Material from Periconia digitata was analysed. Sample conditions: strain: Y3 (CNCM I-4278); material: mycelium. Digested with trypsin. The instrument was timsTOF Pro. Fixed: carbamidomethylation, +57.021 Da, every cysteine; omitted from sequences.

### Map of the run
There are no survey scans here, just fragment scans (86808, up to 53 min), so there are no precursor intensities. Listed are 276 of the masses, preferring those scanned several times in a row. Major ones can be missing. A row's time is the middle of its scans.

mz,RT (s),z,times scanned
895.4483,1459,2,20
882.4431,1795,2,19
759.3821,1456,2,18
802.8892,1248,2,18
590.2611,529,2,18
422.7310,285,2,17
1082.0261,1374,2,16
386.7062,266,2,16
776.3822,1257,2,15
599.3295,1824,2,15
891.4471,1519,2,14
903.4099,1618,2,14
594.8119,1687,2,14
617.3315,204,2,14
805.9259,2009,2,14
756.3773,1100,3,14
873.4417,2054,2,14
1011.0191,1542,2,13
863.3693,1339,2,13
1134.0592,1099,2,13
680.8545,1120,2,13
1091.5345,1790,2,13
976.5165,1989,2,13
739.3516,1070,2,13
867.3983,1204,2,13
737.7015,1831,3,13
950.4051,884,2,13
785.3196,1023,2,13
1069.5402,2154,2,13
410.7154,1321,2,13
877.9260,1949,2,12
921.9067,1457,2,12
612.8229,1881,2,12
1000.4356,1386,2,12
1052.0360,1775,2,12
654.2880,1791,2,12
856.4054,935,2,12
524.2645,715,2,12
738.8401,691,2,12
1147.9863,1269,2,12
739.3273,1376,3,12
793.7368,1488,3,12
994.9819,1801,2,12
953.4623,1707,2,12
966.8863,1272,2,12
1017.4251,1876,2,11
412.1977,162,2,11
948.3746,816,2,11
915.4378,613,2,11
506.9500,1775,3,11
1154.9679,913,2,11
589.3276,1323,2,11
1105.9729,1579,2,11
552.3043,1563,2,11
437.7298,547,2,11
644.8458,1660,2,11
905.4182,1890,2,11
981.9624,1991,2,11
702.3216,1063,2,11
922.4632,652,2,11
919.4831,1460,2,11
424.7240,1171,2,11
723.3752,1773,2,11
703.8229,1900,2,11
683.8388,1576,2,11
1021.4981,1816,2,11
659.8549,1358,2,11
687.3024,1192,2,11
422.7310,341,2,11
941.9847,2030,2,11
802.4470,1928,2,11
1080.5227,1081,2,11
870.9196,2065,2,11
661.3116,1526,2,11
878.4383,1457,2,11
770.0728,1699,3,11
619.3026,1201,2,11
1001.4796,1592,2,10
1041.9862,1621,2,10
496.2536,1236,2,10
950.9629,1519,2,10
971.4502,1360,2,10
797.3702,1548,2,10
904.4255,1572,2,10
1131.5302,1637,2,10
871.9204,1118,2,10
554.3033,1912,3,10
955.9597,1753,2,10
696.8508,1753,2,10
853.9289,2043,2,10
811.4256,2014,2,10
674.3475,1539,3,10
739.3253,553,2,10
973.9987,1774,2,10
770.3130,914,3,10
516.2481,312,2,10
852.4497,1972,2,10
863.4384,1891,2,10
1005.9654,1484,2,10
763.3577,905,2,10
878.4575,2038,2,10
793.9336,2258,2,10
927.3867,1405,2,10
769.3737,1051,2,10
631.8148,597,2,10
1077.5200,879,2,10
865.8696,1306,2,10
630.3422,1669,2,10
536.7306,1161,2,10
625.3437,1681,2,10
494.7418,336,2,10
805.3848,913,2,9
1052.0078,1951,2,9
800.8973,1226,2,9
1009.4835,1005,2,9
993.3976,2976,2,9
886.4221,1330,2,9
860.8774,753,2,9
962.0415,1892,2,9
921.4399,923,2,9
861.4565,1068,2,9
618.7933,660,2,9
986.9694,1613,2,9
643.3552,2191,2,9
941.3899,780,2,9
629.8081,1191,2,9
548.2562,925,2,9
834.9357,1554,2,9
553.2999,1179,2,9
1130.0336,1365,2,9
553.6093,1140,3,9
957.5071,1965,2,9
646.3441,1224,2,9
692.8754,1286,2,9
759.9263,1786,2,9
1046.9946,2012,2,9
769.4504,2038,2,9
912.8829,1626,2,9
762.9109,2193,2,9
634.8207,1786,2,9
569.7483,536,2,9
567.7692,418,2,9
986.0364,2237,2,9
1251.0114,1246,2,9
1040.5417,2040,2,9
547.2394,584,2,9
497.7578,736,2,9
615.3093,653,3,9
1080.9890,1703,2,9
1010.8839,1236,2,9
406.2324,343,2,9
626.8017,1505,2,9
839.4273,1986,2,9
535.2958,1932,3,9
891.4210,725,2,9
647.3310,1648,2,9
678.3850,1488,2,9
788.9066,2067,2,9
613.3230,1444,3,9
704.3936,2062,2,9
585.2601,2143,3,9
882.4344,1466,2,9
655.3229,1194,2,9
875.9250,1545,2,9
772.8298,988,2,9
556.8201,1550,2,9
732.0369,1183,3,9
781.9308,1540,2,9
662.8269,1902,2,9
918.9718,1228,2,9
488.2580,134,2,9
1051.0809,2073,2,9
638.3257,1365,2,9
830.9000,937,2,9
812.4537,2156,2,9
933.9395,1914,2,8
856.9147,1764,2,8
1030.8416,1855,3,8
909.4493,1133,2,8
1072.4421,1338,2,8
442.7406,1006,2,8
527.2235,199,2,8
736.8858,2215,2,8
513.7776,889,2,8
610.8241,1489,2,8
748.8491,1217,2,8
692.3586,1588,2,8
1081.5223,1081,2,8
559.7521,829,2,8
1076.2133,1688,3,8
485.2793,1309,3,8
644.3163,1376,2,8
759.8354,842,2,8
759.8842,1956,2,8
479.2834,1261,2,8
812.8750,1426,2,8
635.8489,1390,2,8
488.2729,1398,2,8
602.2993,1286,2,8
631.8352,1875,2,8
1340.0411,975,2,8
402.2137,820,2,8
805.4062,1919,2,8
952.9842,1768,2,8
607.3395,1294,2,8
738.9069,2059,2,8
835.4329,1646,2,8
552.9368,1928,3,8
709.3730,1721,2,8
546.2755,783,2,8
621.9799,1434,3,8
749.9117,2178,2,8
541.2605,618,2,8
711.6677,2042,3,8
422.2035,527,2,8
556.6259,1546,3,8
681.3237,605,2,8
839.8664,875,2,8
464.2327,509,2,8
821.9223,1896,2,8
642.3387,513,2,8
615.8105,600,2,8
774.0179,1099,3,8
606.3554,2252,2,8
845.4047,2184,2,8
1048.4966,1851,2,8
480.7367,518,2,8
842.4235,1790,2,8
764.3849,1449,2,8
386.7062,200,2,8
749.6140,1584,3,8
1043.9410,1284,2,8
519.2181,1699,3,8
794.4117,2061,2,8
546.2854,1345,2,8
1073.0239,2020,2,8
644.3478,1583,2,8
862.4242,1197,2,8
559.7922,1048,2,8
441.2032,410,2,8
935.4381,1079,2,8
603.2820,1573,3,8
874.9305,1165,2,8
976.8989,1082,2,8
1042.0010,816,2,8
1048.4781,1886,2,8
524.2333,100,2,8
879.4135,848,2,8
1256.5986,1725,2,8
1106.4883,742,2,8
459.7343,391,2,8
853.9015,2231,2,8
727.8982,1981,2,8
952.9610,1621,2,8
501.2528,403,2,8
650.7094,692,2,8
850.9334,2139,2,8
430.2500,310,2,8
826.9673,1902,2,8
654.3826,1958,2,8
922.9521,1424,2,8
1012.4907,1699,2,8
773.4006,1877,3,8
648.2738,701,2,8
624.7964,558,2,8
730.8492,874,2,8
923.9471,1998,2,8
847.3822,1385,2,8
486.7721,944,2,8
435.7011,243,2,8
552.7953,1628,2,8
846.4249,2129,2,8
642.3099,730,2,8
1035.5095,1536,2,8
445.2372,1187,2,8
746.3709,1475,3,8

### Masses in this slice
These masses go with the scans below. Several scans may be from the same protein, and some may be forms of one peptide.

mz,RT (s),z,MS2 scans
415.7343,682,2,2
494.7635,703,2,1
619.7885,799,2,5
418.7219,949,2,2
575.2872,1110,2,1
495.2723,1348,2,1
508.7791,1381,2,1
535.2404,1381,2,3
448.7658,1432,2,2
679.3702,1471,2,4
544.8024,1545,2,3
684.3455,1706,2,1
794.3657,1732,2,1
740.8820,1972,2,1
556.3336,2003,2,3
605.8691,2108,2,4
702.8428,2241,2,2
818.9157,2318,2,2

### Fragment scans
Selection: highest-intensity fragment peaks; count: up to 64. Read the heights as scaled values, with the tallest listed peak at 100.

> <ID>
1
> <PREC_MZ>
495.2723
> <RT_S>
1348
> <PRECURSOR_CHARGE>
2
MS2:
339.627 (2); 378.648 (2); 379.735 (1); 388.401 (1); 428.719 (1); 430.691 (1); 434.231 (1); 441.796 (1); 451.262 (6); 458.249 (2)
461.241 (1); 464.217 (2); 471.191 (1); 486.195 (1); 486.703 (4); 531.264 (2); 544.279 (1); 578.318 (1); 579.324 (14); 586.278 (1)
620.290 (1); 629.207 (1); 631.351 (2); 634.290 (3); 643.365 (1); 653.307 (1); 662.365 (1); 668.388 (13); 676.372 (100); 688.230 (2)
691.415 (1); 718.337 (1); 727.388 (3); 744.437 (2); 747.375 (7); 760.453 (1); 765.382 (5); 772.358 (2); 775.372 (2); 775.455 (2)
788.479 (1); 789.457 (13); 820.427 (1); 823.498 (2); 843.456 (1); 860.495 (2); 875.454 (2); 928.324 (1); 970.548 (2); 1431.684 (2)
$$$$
Sequences that fit:
- EALPQIYR (very strong, 99%)
Source protein: Band 7 domain-containing protein (PDIGIT_LOCUS8175, A0A9W4UIV3)
Peak annotations: 434.231 y3-NH3 | 451.262 y3 | 579.324 y4 | 676.372 y5 | 789.457 y6 | 843.456 y7-NH3 | 860.495 y7

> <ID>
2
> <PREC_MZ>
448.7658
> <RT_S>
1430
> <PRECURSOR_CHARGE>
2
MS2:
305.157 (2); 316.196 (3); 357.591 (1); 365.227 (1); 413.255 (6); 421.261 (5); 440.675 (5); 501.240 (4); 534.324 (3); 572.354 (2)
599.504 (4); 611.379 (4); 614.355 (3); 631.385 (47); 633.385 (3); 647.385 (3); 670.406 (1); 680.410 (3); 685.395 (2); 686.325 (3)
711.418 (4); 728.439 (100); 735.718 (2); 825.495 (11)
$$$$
Sequences that fit:
- APPPIVFR (strong, 95%)
Source protein: Cytochrome b5 heme-binding domain-containing protein (PDIGIT_LOCUS13500, A0A9W4XQA5)
Peak annotations: 305.157 y2-NH3 | 316.196 y5²⁺ | 413.255 y7²⁺ | 421.261 y3 | 614.355 y5-NH3 | 631.385 y5 | 711.418 y6-NH3 | 728.439 y6 | 825.495 y7

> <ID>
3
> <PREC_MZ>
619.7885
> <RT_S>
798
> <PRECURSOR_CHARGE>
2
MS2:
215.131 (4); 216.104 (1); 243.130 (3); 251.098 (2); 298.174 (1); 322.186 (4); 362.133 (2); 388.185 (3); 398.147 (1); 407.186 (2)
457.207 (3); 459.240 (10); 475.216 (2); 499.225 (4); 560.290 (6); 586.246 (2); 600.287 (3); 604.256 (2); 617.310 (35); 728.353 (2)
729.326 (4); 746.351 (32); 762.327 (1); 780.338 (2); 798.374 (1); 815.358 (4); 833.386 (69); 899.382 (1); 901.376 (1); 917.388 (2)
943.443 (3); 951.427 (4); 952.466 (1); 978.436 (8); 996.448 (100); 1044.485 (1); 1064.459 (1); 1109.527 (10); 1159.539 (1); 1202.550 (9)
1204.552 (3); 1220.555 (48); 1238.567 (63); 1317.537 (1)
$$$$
Sequences that fit:
- EIYSEGTHFR (very strong, 99%)
Source protein: Band 7 domain-containing protein (PDIGIT_LOCUS8175, A0A9W4UIV3)
Peak annotations: 243.130 b2 | 251.098 internal-YS | 322.186 y2 | 388.185 b3-H2O | 459.240 y3 | 475.216 b4-H2O | 560.290 y4 | 600.287 y5-NH3 | 604.256 b5-H2O | 617.310 y5 | 728.353 y6-H2O | 729.326 y6-NH3 | 746.351 y6 | 762.327 b7-H2O | 780.338 b7 | 815.358 y7-H2O | 833.386 y7 | 899.382 b8-H2O | 917.388 b8 | 978.436 y8-H2O | 996.448 y8 | 1064.459 b9 | 1109.527 y9 | 1238.567 precursor

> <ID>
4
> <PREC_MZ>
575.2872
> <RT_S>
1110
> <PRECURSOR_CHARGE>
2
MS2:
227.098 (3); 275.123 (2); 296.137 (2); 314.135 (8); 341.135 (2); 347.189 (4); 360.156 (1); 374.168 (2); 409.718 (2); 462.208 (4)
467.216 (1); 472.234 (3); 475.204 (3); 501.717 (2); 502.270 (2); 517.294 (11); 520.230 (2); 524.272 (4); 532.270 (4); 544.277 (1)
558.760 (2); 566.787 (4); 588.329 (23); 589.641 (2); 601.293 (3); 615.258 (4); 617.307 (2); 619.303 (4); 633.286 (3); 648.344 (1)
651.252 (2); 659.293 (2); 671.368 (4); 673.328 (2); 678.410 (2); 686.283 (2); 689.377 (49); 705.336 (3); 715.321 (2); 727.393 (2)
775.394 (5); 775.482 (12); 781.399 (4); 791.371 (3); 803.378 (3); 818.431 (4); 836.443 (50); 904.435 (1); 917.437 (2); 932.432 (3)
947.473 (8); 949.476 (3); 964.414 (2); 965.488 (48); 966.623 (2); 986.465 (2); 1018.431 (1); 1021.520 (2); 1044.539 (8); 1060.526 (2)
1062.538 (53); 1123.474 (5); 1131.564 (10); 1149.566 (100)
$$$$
Sequences that fit:
- SPEFTAAVEAK (very strong, 99%)
Source protein: Band 7 domain-containing protein (PDIGIT_LOCUS8175, A0A9W4UIV3)
Peak annotations: 314.135 b3 | 347.189 y3 | 374.168 internal-PEF | 409.718 y8-H2O²⁺ | 517.294 y5 | 588.329 y6 | 633.286 b6 | 671.368 y7-H2O | 689.377 y7 | 775.394 a8 | 803.378 b8 | 818.431 y8-H2O | 836.443 y8 | 904.435 a9 | 932.432 b9 | 947.473 y9-H2O | 965.488 y9 | 1044.539 y10-H2O | 1062.538 y10 | 1149.566 precursor

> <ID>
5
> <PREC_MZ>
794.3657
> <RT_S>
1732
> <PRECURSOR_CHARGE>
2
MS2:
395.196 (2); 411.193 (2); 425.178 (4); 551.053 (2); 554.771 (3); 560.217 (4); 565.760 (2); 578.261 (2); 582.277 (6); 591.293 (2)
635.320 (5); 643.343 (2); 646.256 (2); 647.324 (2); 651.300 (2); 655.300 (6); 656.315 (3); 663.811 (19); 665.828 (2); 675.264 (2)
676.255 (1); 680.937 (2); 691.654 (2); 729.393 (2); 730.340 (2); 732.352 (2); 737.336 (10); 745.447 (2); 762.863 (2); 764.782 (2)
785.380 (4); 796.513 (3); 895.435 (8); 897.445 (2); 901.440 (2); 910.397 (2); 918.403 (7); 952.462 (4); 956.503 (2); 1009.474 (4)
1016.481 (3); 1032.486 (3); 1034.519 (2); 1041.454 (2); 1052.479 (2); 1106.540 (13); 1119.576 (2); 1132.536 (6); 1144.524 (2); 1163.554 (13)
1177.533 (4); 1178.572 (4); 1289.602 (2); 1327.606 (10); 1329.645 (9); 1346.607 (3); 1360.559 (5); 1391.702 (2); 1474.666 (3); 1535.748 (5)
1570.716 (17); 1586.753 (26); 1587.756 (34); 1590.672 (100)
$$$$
Sequences that fit:
- NFYGPGGPYANFAGR (very strong, 99%)
Source protein: Cytochrome b5 heme-binding domain-containing protein (PDIGIT_LOCUS13500, A0A9W4XQA5)
Peak annotations: 425.178 b3 | 582.277 y12²⁺ | 635.320 y6 | 655.300 y13-NH3²⁺ | 663.811 y13²⁺ | 737.336 y14²⁺ | 895.435 y8 | 952.462 y9 | 1009.474 y10 | 1106.540 y11 | 1163.554 y12

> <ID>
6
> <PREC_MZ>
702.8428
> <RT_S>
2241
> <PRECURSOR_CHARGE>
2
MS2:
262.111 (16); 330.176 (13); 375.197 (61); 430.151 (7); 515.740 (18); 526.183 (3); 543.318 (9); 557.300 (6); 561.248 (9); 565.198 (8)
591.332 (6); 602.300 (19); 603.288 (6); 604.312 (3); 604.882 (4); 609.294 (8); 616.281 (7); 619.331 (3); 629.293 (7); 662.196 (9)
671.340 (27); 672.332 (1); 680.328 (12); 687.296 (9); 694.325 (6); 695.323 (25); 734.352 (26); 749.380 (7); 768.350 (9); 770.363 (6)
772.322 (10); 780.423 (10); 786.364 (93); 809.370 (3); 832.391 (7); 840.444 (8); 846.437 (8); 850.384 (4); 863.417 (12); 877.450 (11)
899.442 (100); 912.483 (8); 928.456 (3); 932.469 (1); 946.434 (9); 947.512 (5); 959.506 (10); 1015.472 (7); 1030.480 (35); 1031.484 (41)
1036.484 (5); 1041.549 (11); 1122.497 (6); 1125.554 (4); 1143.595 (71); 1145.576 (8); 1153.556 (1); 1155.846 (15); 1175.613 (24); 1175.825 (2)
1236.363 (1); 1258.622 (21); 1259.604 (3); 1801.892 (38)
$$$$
Sequences that fit:
- FNIMLDDVSLTH (moderate, 70%)
- anything else (very weak, 30%)
Source protein: Band 7 domain-containing protein (PDIGIT_LOCUS8175, A0A9W4UIV3), if the peptide is right
Peak annotations: 375.197 b3 | 515.740 y9²⁺ | 591.332 a5 | 602.300 b5-NH3 | 619.331 b5 | 671.340 y6 | 694.325 precursor-NH3²⁺ | 734.352 b6 | 768.350 y7-H2O | 786.364 y7 | 899.442 y8 | 1030.480 y9 | 1031.484 y9 M+1 | 1125.554 y10-H2O

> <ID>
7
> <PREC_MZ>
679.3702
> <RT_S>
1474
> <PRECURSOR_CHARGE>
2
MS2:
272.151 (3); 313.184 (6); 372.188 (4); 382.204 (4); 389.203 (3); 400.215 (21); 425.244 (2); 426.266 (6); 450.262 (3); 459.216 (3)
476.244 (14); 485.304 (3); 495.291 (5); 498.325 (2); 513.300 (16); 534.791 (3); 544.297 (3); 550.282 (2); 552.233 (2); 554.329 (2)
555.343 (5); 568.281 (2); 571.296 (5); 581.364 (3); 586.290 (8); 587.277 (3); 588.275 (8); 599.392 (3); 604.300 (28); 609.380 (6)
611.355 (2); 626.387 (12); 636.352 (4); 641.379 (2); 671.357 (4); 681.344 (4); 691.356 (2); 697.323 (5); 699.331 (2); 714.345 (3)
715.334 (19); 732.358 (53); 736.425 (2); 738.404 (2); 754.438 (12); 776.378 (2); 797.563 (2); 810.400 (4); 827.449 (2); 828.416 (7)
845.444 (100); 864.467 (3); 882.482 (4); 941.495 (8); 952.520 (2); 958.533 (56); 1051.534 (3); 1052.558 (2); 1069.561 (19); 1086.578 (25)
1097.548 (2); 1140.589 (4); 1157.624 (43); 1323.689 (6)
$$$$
Sequences that fit:
- SIAQILQQSQNK (very strong, 99%)
Source protein: Band 7 domain-containing protein (PDIGIT_LOCUS8175, A0A9W4UIV3)
Peak annotations: 313.184 internal-IAQ | 372.188 y3-NH3 | 382.204 b4-H2O | 400.215 b4 | 426.266 internal-IAQI | 459.216 y4-NH3 | 476.244 y4 | 485.304 a5 | 495.291 b5-H2O | 513.300 b5 | 534.791 y9-H2O²⁺ | 586.290 y5-H2O | 587.277 y5-NH3 | 604.300 y5 | 626.387 b6 | 714.345 y6-H2O | 715.334 y6-NH3 | 732.358 y6 | 736.425 b7-H2O | 754.438 b7 | 827.449 y7-H2O | 828.416 y7-NH3 | 845.444 y7 | 882.482 b8 | 941.495 y8-NH3 | 952.520 b9-NH3 | 958.533 y8 | 1069.561 y9-NH3 | 1086.578 y9 | 1140.589 y10-NH3 | 1157.624 y10

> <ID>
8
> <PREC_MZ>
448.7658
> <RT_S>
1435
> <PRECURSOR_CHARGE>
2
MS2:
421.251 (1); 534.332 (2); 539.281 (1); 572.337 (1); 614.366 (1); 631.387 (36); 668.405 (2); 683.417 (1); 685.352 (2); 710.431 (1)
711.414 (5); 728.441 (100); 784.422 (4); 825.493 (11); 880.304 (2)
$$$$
The same precursor as scan 2 and at about the same time. The peaks in common include that scan's y3, y5, y6 and y7.
Sequences that fit:
- APPPIVFR (very strong, 99%)
Source protein: Cytochrome b5 heme-binding domain-containing protein (PDIGIT_LOCUS13500, A0A9W4XQA5)
Peak annotations: 421.251 y3 | 534.332 y4 | 614.366 y5-NH3 | 631.387 y5 | 711.414 y6-NH3 | 728.441 y6 | 825.493 y7

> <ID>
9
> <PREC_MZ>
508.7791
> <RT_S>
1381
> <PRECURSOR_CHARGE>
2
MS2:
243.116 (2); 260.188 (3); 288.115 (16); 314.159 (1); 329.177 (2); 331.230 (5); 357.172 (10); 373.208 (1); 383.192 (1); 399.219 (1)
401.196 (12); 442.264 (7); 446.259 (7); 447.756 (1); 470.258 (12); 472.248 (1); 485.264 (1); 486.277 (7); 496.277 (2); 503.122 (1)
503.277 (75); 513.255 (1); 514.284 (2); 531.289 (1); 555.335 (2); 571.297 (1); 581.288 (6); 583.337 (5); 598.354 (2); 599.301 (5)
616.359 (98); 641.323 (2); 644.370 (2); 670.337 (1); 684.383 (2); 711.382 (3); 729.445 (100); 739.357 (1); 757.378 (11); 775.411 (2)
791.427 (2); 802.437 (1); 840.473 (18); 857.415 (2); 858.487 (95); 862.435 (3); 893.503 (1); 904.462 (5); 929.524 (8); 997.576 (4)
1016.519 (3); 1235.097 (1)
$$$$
Sequences that fit:
- SAELIGDAIK (very strong, 99%)
Source protein: Band 7 domain-containing protein (PDIGIT_LOCUS8175, A0A9W4UIV3)
Peak annotations: 288.115 b3 | 331.230 y3 | 357.172 internal-IGDA | 373.208 a4 | 383.192 b4-H2O | 399.219 internal-LIGD | 401.196 b4 | 446.259 y4 | 485.264 y5-H2O | 496.277 b5-H2O | 503.277 y5 | 514.284 b5 | 571.297 b6 | 598.354 y6-H2O | 616.359 y6 | 729.445 y7 | 739.357 b8-H2O | 757.378 b8 | 840.473 y8-H2O | 858.487 y8 | 929.524 y9

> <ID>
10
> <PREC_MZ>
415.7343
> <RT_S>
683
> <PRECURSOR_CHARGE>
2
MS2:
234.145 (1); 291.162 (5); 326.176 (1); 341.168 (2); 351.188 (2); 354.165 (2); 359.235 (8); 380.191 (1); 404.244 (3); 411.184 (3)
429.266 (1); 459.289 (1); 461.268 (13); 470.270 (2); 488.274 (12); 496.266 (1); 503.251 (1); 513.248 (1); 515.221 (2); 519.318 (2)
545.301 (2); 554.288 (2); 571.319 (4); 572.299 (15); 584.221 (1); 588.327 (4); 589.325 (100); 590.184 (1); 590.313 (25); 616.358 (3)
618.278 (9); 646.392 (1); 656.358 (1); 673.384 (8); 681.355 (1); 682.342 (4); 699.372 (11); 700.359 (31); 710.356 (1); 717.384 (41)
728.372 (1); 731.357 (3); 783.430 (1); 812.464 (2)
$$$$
Sequences that fit:
- LQTELAR (very strong, 98%)
Source protein: Band 7 domain-containing protein (PDIGIT_LOCUS8175, A0A9W4UIV3)
Peak annotations: 326.176 b3-NH3 | 359.235 y3 | 470.270 y4-H2O | 488.274 y4 | 571.319 y5-H2O | 572.299 y5-NH3 | 589.325 y5 | 656.358 b6 | 699.372 y6-H2O | 700.359 y6-NH3 | 717.384 y6

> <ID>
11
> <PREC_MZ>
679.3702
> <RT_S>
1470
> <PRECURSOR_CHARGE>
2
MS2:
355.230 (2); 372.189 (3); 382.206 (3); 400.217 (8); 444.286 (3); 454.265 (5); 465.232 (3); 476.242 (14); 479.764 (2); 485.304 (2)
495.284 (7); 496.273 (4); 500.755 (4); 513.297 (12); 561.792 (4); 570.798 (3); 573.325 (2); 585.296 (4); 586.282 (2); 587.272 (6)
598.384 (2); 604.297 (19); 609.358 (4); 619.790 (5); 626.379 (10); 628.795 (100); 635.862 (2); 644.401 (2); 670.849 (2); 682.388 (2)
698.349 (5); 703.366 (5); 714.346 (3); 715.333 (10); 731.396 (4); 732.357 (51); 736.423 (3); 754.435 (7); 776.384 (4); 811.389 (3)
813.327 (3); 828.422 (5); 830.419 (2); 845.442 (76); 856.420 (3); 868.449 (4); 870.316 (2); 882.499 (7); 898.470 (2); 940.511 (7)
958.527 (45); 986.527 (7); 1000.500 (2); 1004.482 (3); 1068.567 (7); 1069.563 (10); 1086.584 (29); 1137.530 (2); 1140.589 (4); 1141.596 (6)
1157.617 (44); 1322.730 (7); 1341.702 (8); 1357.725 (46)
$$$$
The same precursor as scan 7 and at about the same time. Shared peaks include that scan's b8, y4, y5, y6, y7, y8, y9 and y10.
Sequences that fit:
- SIAQILQQSQNK (very strong, 99%)
Source protein: Band 7 domain-containing protein (PDIGIT_LOCUS8175, A0A9W4UIV3)
Peak annotations: 355.230 internal-QIL | 372.189 y3-NH3 | 382.206 b4-H2O | 400.217 b4 | 476.242 y4 | 479.764 y8²⁺ | 485.304 a5 | 495.284 b5-H2O | 496.273 b5-NH3 | 513.297 b5 | 570.798 y10-NH3²⁺ | 586.282 y5-H2O | 587.272 y5-NH3 | 598.384 a6 | 604.297 y5 | 609.358 b6-NH3 | 626.379 b6 | 635.862 y11²⁺ | 670.849 precursor-NH3²⁺ | 714.346 y6-H2O | 715.333 y6-NH3 | 732.357 y6 | 736.423 b7-H2O | 754.435 b7 | 828.422 y7-NH3 | 845.442 y7 | 882.499 b8 | 940.511 y8-H2O | 958.527 y8 | 1068.567 y9-H2O | 1069.563 y9-NH3 | 1086.584 y9 | 1140.589 y10-NH3 | 1157.617 y10 | 1357.725 precursor

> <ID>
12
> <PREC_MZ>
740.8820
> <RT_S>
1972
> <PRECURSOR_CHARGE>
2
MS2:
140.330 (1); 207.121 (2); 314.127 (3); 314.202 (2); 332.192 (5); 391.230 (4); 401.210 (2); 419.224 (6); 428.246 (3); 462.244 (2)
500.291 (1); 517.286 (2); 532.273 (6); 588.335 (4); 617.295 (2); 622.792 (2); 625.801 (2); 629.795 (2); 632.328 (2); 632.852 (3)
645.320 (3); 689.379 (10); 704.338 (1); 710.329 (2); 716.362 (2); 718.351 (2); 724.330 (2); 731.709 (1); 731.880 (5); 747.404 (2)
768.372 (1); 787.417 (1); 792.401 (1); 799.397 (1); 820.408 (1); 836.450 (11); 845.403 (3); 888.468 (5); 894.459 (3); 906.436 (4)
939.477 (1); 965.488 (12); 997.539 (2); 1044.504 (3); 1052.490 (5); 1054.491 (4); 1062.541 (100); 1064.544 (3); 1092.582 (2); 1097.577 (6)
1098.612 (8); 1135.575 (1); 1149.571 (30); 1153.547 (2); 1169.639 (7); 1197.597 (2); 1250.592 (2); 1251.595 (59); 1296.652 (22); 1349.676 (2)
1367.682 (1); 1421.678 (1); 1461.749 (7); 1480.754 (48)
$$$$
Against scan 4, this peptide measures about 331.19 Da heavier. The peaks in common include that scan's y5, y6, y7, y8, y9 and y10. Moved by the same mass: that scan's b3 to 645.320 (b6 here).
Sequences that fit:
- LAFSPEFTAAVEAK (very strong, 99%)
Source protein: Band 7 domain-containing protein (PDIGIT_LOCUS8175, A0A9W4UIV3)
Peak annotations: 332.192 b3 | 391.230 a4 | 401.210 b4-H2O | 419.224 b4 | 428.246 y4-H2O | 517.286 y5 | 588.335 y6 | 645.320 b6 | 689.379 y7 | 731.880 precursor-H2O²⁺ | 792.401 b7 | 836.450 y8 | 965.488 y9 | 1062.541 y10 | 1149.571 y11 | 1296.652 y12 | 1349.676 y13-H2O | 1367.682 y13 | 1480.754 precursor

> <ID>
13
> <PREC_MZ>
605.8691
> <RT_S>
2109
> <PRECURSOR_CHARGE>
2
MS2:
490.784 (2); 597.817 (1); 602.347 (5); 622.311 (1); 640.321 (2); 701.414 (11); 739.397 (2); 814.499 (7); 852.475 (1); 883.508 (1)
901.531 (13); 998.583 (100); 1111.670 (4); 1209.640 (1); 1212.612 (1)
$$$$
Sequences that fit:
- VLPSIVNEVLK (very strong, 99%)
Source protein: Band 7 domain-containing protein (PDIGIT_LOCUS8175, A0A9W4UIV3)
Peak annotations: 602.347 y5 | 701.414 y6 | 814.499 y7 | 852.475 b8 | 901.531 y8 | 998.583 y9 | 1111.670 y10

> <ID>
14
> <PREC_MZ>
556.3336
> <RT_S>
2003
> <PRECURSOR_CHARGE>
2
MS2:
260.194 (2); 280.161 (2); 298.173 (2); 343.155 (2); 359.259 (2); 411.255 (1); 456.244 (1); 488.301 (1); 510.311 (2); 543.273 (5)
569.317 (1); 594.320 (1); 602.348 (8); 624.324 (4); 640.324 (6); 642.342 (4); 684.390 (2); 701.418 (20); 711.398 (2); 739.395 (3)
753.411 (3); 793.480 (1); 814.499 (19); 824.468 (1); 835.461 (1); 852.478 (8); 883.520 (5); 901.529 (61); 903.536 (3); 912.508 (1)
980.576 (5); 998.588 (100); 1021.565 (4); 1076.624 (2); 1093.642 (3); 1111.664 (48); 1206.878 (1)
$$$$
Against scan 13, the neutral mass is about 99.07 Da lighter. Shared peaks include scan 13's y5, y6, y7, y8 and y9. Shifted by that mass: scan 13's b8 to 753.411 (b7 here).
Sequences that fit:
- LPSIVNEVLK (very strong, 99%)
Source protein: Band 7 domain-containing protein (PDIGIT_LOCUS8175, A0A9W4UIV3)
Peak annotations: 260.194 y2 | 280.161 b3-H2O | 298.173 b3 | 359.259 y3 | 411.255 b4 | 456.244 internal-IVNE | 488.301 y4 | 602.348 y5 | 640.324 internal-PSIVNE | 684.390 y6-NH3 | 701.418 y6 | 753.411 b7 | 814.499 y7 | 835.461 b8-NH3 | 852.478 b8 | 883.520 y8-H2O | 901.529 y8 | 980.576 y9-H2O | 998.588 y9 | 1111.664 precursor

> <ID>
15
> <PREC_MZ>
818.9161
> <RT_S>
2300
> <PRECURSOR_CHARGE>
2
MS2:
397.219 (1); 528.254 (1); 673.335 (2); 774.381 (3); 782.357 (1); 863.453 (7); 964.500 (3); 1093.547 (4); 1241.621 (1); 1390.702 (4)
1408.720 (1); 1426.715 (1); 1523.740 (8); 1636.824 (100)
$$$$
Sequences that fit:
- LPWFETPITYDVR (very strong, 99%)
Source protein: Band 7 domain-containing protein (PDIGIT_LOCUS8175, A0A9W4UIV3)
Peak annotations: 397.219 b3 | 673.335 b5 | 774.381 b6 | 863.453 y7 | 964.500 y8 | 1093.547 y9 | 1426.715 y11 | 1523.740 y12 | 1636.824 precursor

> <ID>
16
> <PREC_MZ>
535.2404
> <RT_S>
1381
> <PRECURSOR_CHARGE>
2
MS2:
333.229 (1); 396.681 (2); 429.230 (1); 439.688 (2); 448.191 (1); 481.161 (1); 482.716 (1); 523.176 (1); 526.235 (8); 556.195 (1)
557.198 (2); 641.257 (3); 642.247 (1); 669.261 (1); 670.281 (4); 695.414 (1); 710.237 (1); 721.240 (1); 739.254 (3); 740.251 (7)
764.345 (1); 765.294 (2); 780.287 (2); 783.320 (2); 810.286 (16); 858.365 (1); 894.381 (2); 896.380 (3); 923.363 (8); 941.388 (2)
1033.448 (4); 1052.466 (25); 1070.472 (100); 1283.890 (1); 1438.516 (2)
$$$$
Sequences that fit:
- SAELIGDAIK and an iron(III) ion in place of three protons (+52.911 Da), position not fixed by the fragments (weak, 40%)
- anything else (weak, 60%)
Source protein: Band 7 domain-containing protein (PDIGIT_LOCUS8175, A0A9W4UIV3), if the peptide is right
Peak annotations: 481.161 y4-H2O | 482.716 y9-H2O²⁺ | 526.235 precursor-H2O²⁺ | 556.195 y5 | 721.240 b7-H2O | 739.254 b7 | 764.345 y7-H2O | 810.286 b8 | 894.381 y8-NH3 | 923.363 b9

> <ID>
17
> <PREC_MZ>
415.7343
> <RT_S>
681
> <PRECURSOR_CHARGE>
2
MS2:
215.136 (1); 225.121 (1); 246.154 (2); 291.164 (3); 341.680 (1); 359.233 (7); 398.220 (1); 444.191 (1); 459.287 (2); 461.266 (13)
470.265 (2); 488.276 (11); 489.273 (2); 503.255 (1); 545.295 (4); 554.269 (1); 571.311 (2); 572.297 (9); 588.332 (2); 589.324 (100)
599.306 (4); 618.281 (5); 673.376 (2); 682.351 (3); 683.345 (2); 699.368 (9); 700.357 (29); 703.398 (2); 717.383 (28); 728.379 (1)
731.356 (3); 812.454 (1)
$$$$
The same precursor as scan 10 and at about the same time. Shared peaks include scan 10's y3, y4, y5 and y6.
Sequences that fit:
- LQTELAR (very strong, 99%)
Source protein: Band 7 domain-containing protein (PDIGIT_LOCUS8175, A0A9W4UIV3)
Peak annotations: 225.121 b2-NH3 | 246.154 y2 | 359.233 y3 | 470.265 y4-H2O | 488.276 y4 | 571.311 y5-H2O | 572.297 y5-NH3 | 589.324 y5 | 699.368 y6-H2O | 700.357 y6-NH3 | 717.383 y6

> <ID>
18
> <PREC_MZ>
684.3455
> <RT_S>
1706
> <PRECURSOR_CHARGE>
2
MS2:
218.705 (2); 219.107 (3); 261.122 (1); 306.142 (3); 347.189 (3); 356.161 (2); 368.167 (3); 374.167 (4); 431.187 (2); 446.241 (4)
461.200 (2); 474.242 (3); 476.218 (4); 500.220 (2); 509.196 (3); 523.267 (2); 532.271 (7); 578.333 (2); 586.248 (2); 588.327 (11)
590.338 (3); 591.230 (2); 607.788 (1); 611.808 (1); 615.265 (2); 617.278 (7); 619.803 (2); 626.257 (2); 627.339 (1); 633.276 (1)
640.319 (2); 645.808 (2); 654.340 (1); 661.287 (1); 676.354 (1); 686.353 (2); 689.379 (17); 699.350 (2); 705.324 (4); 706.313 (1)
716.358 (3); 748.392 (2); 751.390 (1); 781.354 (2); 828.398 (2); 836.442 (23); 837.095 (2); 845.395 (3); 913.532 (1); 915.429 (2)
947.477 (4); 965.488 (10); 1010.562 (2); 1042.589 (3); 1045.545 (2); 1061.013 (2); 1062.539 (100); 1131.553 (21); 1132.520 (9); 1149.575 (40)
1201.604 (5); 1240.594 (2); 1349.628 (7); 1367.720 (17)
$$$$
Against scan 12, the neutral mass is about 113.07 Da lighter. The peaks in common include that scan's y6, y7, y8, y9, y10 and y11. Shifted by that mass: that scan's b4 to 306.142 (b3 here).
Sequences that fit:
- AFSPEFTAAVEAK (very strong, 99%)
Source protein: Band 7 domain-containing protein (PDIGIT_LOCUS8175, A0A9W4UIV3)
Peak annotations: 219.107 b2 | 306.142 b3 | 347.189 y3 | 374.167 internal-PEF | 461.200 internal-FSPE | 474.242 y9-H2O²⁺ | 523.267 y10-NH3²⁺ | 588.327 y6 | 640.319 y12-NH3²⁺ | 661.287 b6-H2O | 689.379 y7 | 836.442 y8 | 947.477 y9-H2O | 965.488 y9 | 1062.539 y10 | 1131.553 y11-H2O | 1132.520 b11-H2O | 1149.575 y11

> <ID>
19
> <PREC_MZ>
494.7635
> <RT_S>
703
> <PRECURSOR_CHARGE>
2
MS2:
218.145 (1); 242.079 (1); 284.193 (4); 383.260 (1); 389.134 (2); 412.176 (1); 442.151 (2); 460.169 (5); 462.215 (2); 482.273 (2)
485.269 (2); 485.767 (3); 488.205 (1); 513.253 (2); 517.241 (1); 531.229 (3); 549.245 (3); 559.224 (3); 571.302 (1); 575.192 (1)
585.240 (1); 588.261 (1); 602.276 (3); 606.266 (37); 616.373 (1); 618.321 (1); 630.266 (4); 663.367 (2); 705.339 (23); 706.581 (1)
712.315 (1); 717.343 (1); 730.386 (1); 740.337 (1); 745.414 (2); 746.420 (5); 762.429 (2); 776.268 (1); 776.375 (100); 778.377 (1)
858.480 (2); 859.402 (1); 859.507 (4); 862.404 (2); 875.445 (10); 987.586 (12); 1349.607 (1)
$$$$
Sequences that fit:
- LVAVGSDEAK (very strong, 99%)
Source protein: Cytochrome b5 heme-binding domain-containing protein (PDIGIT_LOCUS13500, A0A9W4XQA5)
Peak annotations: 218.145 y2 | 284.193 b3 | 383.260 b4 | 462.215 y4 | 485.767 precursor-H2O²⁺ | 531.229 y5-H2O | 549.245 y5 | 588.261 y6-H2O | 606.266 y6 | 705.339 y7 | 776.375 y8 | 875.445 y9

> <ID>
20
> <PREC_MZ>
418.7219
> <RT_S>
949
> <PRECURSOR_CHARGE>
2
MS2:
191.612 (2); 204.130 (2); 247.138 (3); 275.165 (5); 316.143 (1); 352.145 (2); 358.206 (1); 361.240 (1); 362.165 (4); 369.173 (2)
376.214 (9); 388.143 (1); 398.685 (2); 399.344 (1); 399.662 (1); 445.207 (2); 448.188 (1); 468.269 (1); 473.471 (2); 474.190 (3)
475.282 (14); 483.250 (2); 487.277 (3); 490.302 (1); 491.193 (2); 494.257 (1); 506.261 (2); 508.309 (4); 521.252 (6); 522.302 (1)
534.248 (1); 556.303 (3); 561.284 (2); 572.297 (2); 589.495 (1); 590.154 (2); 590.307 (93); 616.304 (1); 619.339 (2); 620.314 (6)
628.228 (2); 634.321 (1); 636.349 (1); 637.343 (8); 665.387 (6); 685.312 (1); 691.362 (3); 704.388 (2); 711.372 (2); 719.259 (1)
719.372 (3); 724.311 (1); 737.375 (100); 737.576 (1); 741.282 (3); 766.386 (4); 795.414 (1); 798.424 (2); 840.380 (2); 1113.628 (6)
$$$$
Sequences that fit:
- VFDVTAGK (very strong, 99%)
Source protein: Cytochrome b5 heme-binding domain-containing protein (PDIGIT_LOCUS13500, A0A9W4XQA5)
Peak annotations: 204.130 y2 | 247.138 b2 | 275.165 y3 | 358.206 y4-H2O | 362.165 b3 | 376.214 y4 | 475.282 y5 | 572.297 y6-H2O | 590.307 y6 | 737.375 y7

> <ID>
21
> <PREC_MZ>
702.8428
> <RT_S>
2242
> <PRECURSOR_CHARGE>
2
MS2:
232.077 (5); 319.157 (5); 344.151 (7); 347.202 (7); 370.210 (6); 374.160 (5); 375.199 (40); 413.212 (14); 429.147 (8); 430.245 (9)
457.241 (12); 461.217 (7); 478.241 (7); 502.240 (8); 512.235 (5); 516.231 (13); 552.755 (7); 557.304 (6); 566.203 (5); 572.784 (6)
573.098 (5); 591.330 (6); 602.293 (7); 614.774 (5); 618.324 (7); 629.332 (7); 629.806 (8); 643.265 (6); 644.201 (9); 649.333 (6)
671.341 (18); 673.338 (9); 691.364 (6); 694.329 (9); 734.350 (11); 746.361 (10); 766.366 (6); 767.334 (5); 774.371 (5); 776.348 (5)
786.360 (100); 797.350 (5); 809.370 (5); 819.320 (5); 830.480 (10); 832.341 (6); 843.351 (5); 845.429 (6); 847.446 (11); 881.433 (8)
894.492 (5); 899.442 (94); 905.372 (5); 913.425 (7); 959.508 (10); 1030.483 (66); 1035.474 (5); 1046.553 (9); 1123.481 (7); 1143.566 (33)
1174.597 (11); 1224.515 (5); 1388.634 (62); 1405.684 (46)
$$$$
Sequences that fit:
- FNIMLDDVSLTH (very strong, 99%)
Source protein: Band 7 domain-containing protein (PDIGIT_LOCUS8175, A0A9W4UIV3)
Peak annotations: 347.202 a3 | 370.210 y3 | 375.199 b3 | 457.241 y4 | 602.293 b5-NH3 | 671.341 y6 | 694.329 precursor-NH3²⁺ | 734.350 b6 | 786.360 y7 | 832.341 b7-NH3 | 881.433 y8-H2O | 899.442 y8 | 1030.483 y9 | 1035.474 b9 | 1143.566 y10

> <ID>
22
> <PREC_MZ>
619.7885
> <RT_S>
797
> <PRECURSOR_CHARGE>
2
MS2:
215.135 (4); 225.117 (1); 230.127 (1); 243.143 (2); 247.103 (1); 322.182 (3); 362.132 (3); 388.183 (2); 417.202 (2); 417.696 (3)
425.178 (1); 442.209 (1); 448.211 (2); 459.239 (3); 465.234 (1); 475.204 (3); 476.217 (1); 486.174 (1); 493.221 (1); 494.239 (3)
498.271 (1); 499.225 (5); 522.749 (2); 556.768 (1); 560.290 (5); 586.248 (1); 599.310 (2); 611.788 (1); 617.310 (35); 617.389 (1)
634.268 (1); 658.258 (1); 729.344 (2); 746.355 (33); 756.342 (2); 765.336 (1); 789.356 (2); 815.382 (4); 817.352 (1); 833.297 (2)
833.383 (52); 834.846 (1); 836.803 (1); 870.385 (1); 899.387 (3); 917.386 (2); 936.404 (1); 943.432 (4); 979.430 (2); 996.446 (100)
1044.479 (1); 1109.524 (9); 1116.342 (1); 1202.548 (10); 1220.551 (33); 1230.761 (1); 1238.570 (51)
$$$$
Same precursor as scan 3 and at about the same time. Shared peaks include that scan's y2, y3, y4, y5, y6, y7, y8 and y9.
Sequences that fit:
- EIYSEGTHFR (very strong, 99%)
Source protein: Band 7 domain-containing protein (PDIGIT_LOCUS8175, A0A9W4UIV3)
Peak annotations: 215.135 a2 | 225.117 b2-H2O | 322.182 y2 | 388.183 b3-H2O | 417.202 y7²⁺ | 442.209 y3-NH3 | 459.239 y3 | 465.234 a4 | 493.221 b4 | 560.290 y4 | 599.310 y5-H2O | 617.310 y5 | 729.344 y6-NH3 | 746.355 y6 | 815.382 y7-H2O | 833.383 y7 | 899.387 b8-H2O | 917.386 b8 | 979.430 y8-NH3 | 996.446 y8 | 1109.524 y9 | 1238.570 precursor

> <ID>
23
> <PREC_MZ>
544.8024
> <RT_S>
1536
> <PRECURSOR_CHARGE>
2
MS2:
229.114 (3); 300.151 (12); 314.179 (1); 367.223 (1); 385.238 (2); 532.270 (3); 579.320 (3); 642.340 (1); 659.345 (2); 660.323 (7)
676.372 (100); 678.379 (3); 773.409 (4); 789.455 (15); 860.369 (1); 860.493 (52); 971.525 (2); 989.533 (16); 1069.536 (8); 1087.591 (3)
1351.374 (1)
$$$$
Relative to scan 1, this peptide measures about 99.06 Da heavier. The peaks in common include that scan's y4, y5, y6 and y7.
Sequences that fit:
- VEALPQIYR (very strong, 99%)
Source protein: Band 7 domain-containing protein (PDIGIT_LOCUS8175, A0A9W4UIV3)
Peak annotations: 229.114 b2 | 300.151 b3 | 579.320 y4 | 659.345 y5-NH3 | 676.372 y5 | 789.455 y6 | 860.493 y7 | 971.525 y8-H2O | 989.533 y8

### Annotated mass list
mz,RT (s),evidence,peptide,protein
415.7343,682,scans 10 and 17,LQTELAR,Band 7 domain-containing protein (A0A9W4UIV3)
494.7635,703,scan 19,LVAVGSDEAK,Cytochrome b5 heme-binding domain-containing protein (A0A9W4XQA5)
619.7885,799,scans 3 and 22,EIYSEGTHFR,Band 7 domain-containing protein (A0A9W4UIV3)
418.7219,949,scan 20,VFDVTAGK,Cytochrome b5 heme-binding domain-containing protein (A0A9W4XQA5)
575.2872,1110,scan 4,SPEFTAAVEAK,Band 7 domain-containing protein (A0A9W4UIV3)
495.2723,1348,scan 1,EALPQIYR,Band 7 domain-containing protein (A0A9W4UIV3)
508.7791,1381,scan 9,SAELIGDAIK,Band 7 domain-containing protein (A0A9W4UIV3)
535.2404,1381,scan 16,"SAELIGDAIK and an iron(III) ion in place of three protons (+52.911 Da), position not fixed by the fragments (only a guess)","Band 7 domain-containing protein (A0A9W4UIV3), if the peptide is right"
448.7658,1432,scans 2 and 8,APPPIVFR,Cytochrome b5 heme-binding domain-containing protein (A0A9W4XQA5)
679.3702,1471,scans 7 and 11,SIAQILQQSQNK,Band 7 domain-containing protein (A0A9W4UIV3)
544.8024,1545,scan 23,VEALPQIYR,Band 7 domain-containing protein (A0A9W4UIV3)
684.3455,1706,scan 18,AFSPEFTAAVEAK,Band 7 domain-containing protein (A0A9W4UIV3)
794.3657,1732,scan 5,NFYGPGGPYANFAGR,Cytochrome b5 heme-binding domain-containing protein (A0A9W4XQA5)
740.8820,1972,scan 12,LAFSPEFTAAVEAK,Band 7 domain-containing protein (A0A9W4UIV3)
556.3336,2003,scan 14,LPSIVNEVLK,Band 7 domain-containing protein (A0A9W4UIV3)
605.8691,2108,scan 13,VLPSIVNEVLK,Band 7 domain-containing protein (A0A9W4UIV3)
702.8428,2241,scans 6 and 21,FNIMLDDVSLTH,Band 7 domain-containing protein (A0A9W4UIV3)
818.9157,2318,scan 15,LPWFETPITYDVR,Band 7 domain-containing protein (A0A9W4UIV3)

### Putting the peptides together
- Scans 1, 3, 4, 7, 9, 10, 11, 12, 13, 14, 15, 17, 18, 21, 22 and 23: 13 peptides of Band 7 domain-containing protein (PDIGIT_LOCUS8175, A0A9W4UIV3). These scans cover residues 90-96, 154-176, 206-214, 224-234, 267-292, 326-335 and 351-362 of its 386 residues. Scans 6 and 16 may belong here too.
- Scans 2, 5, 8, 19 and 20: 4 peptides of Cytochrome b5 heme-binding domain-containing protein (PDIGIT_LOCUS13500, A0A9W4XQA5). These scans cover residues 47-54, 80-102 and 157-166 of its 172 residues.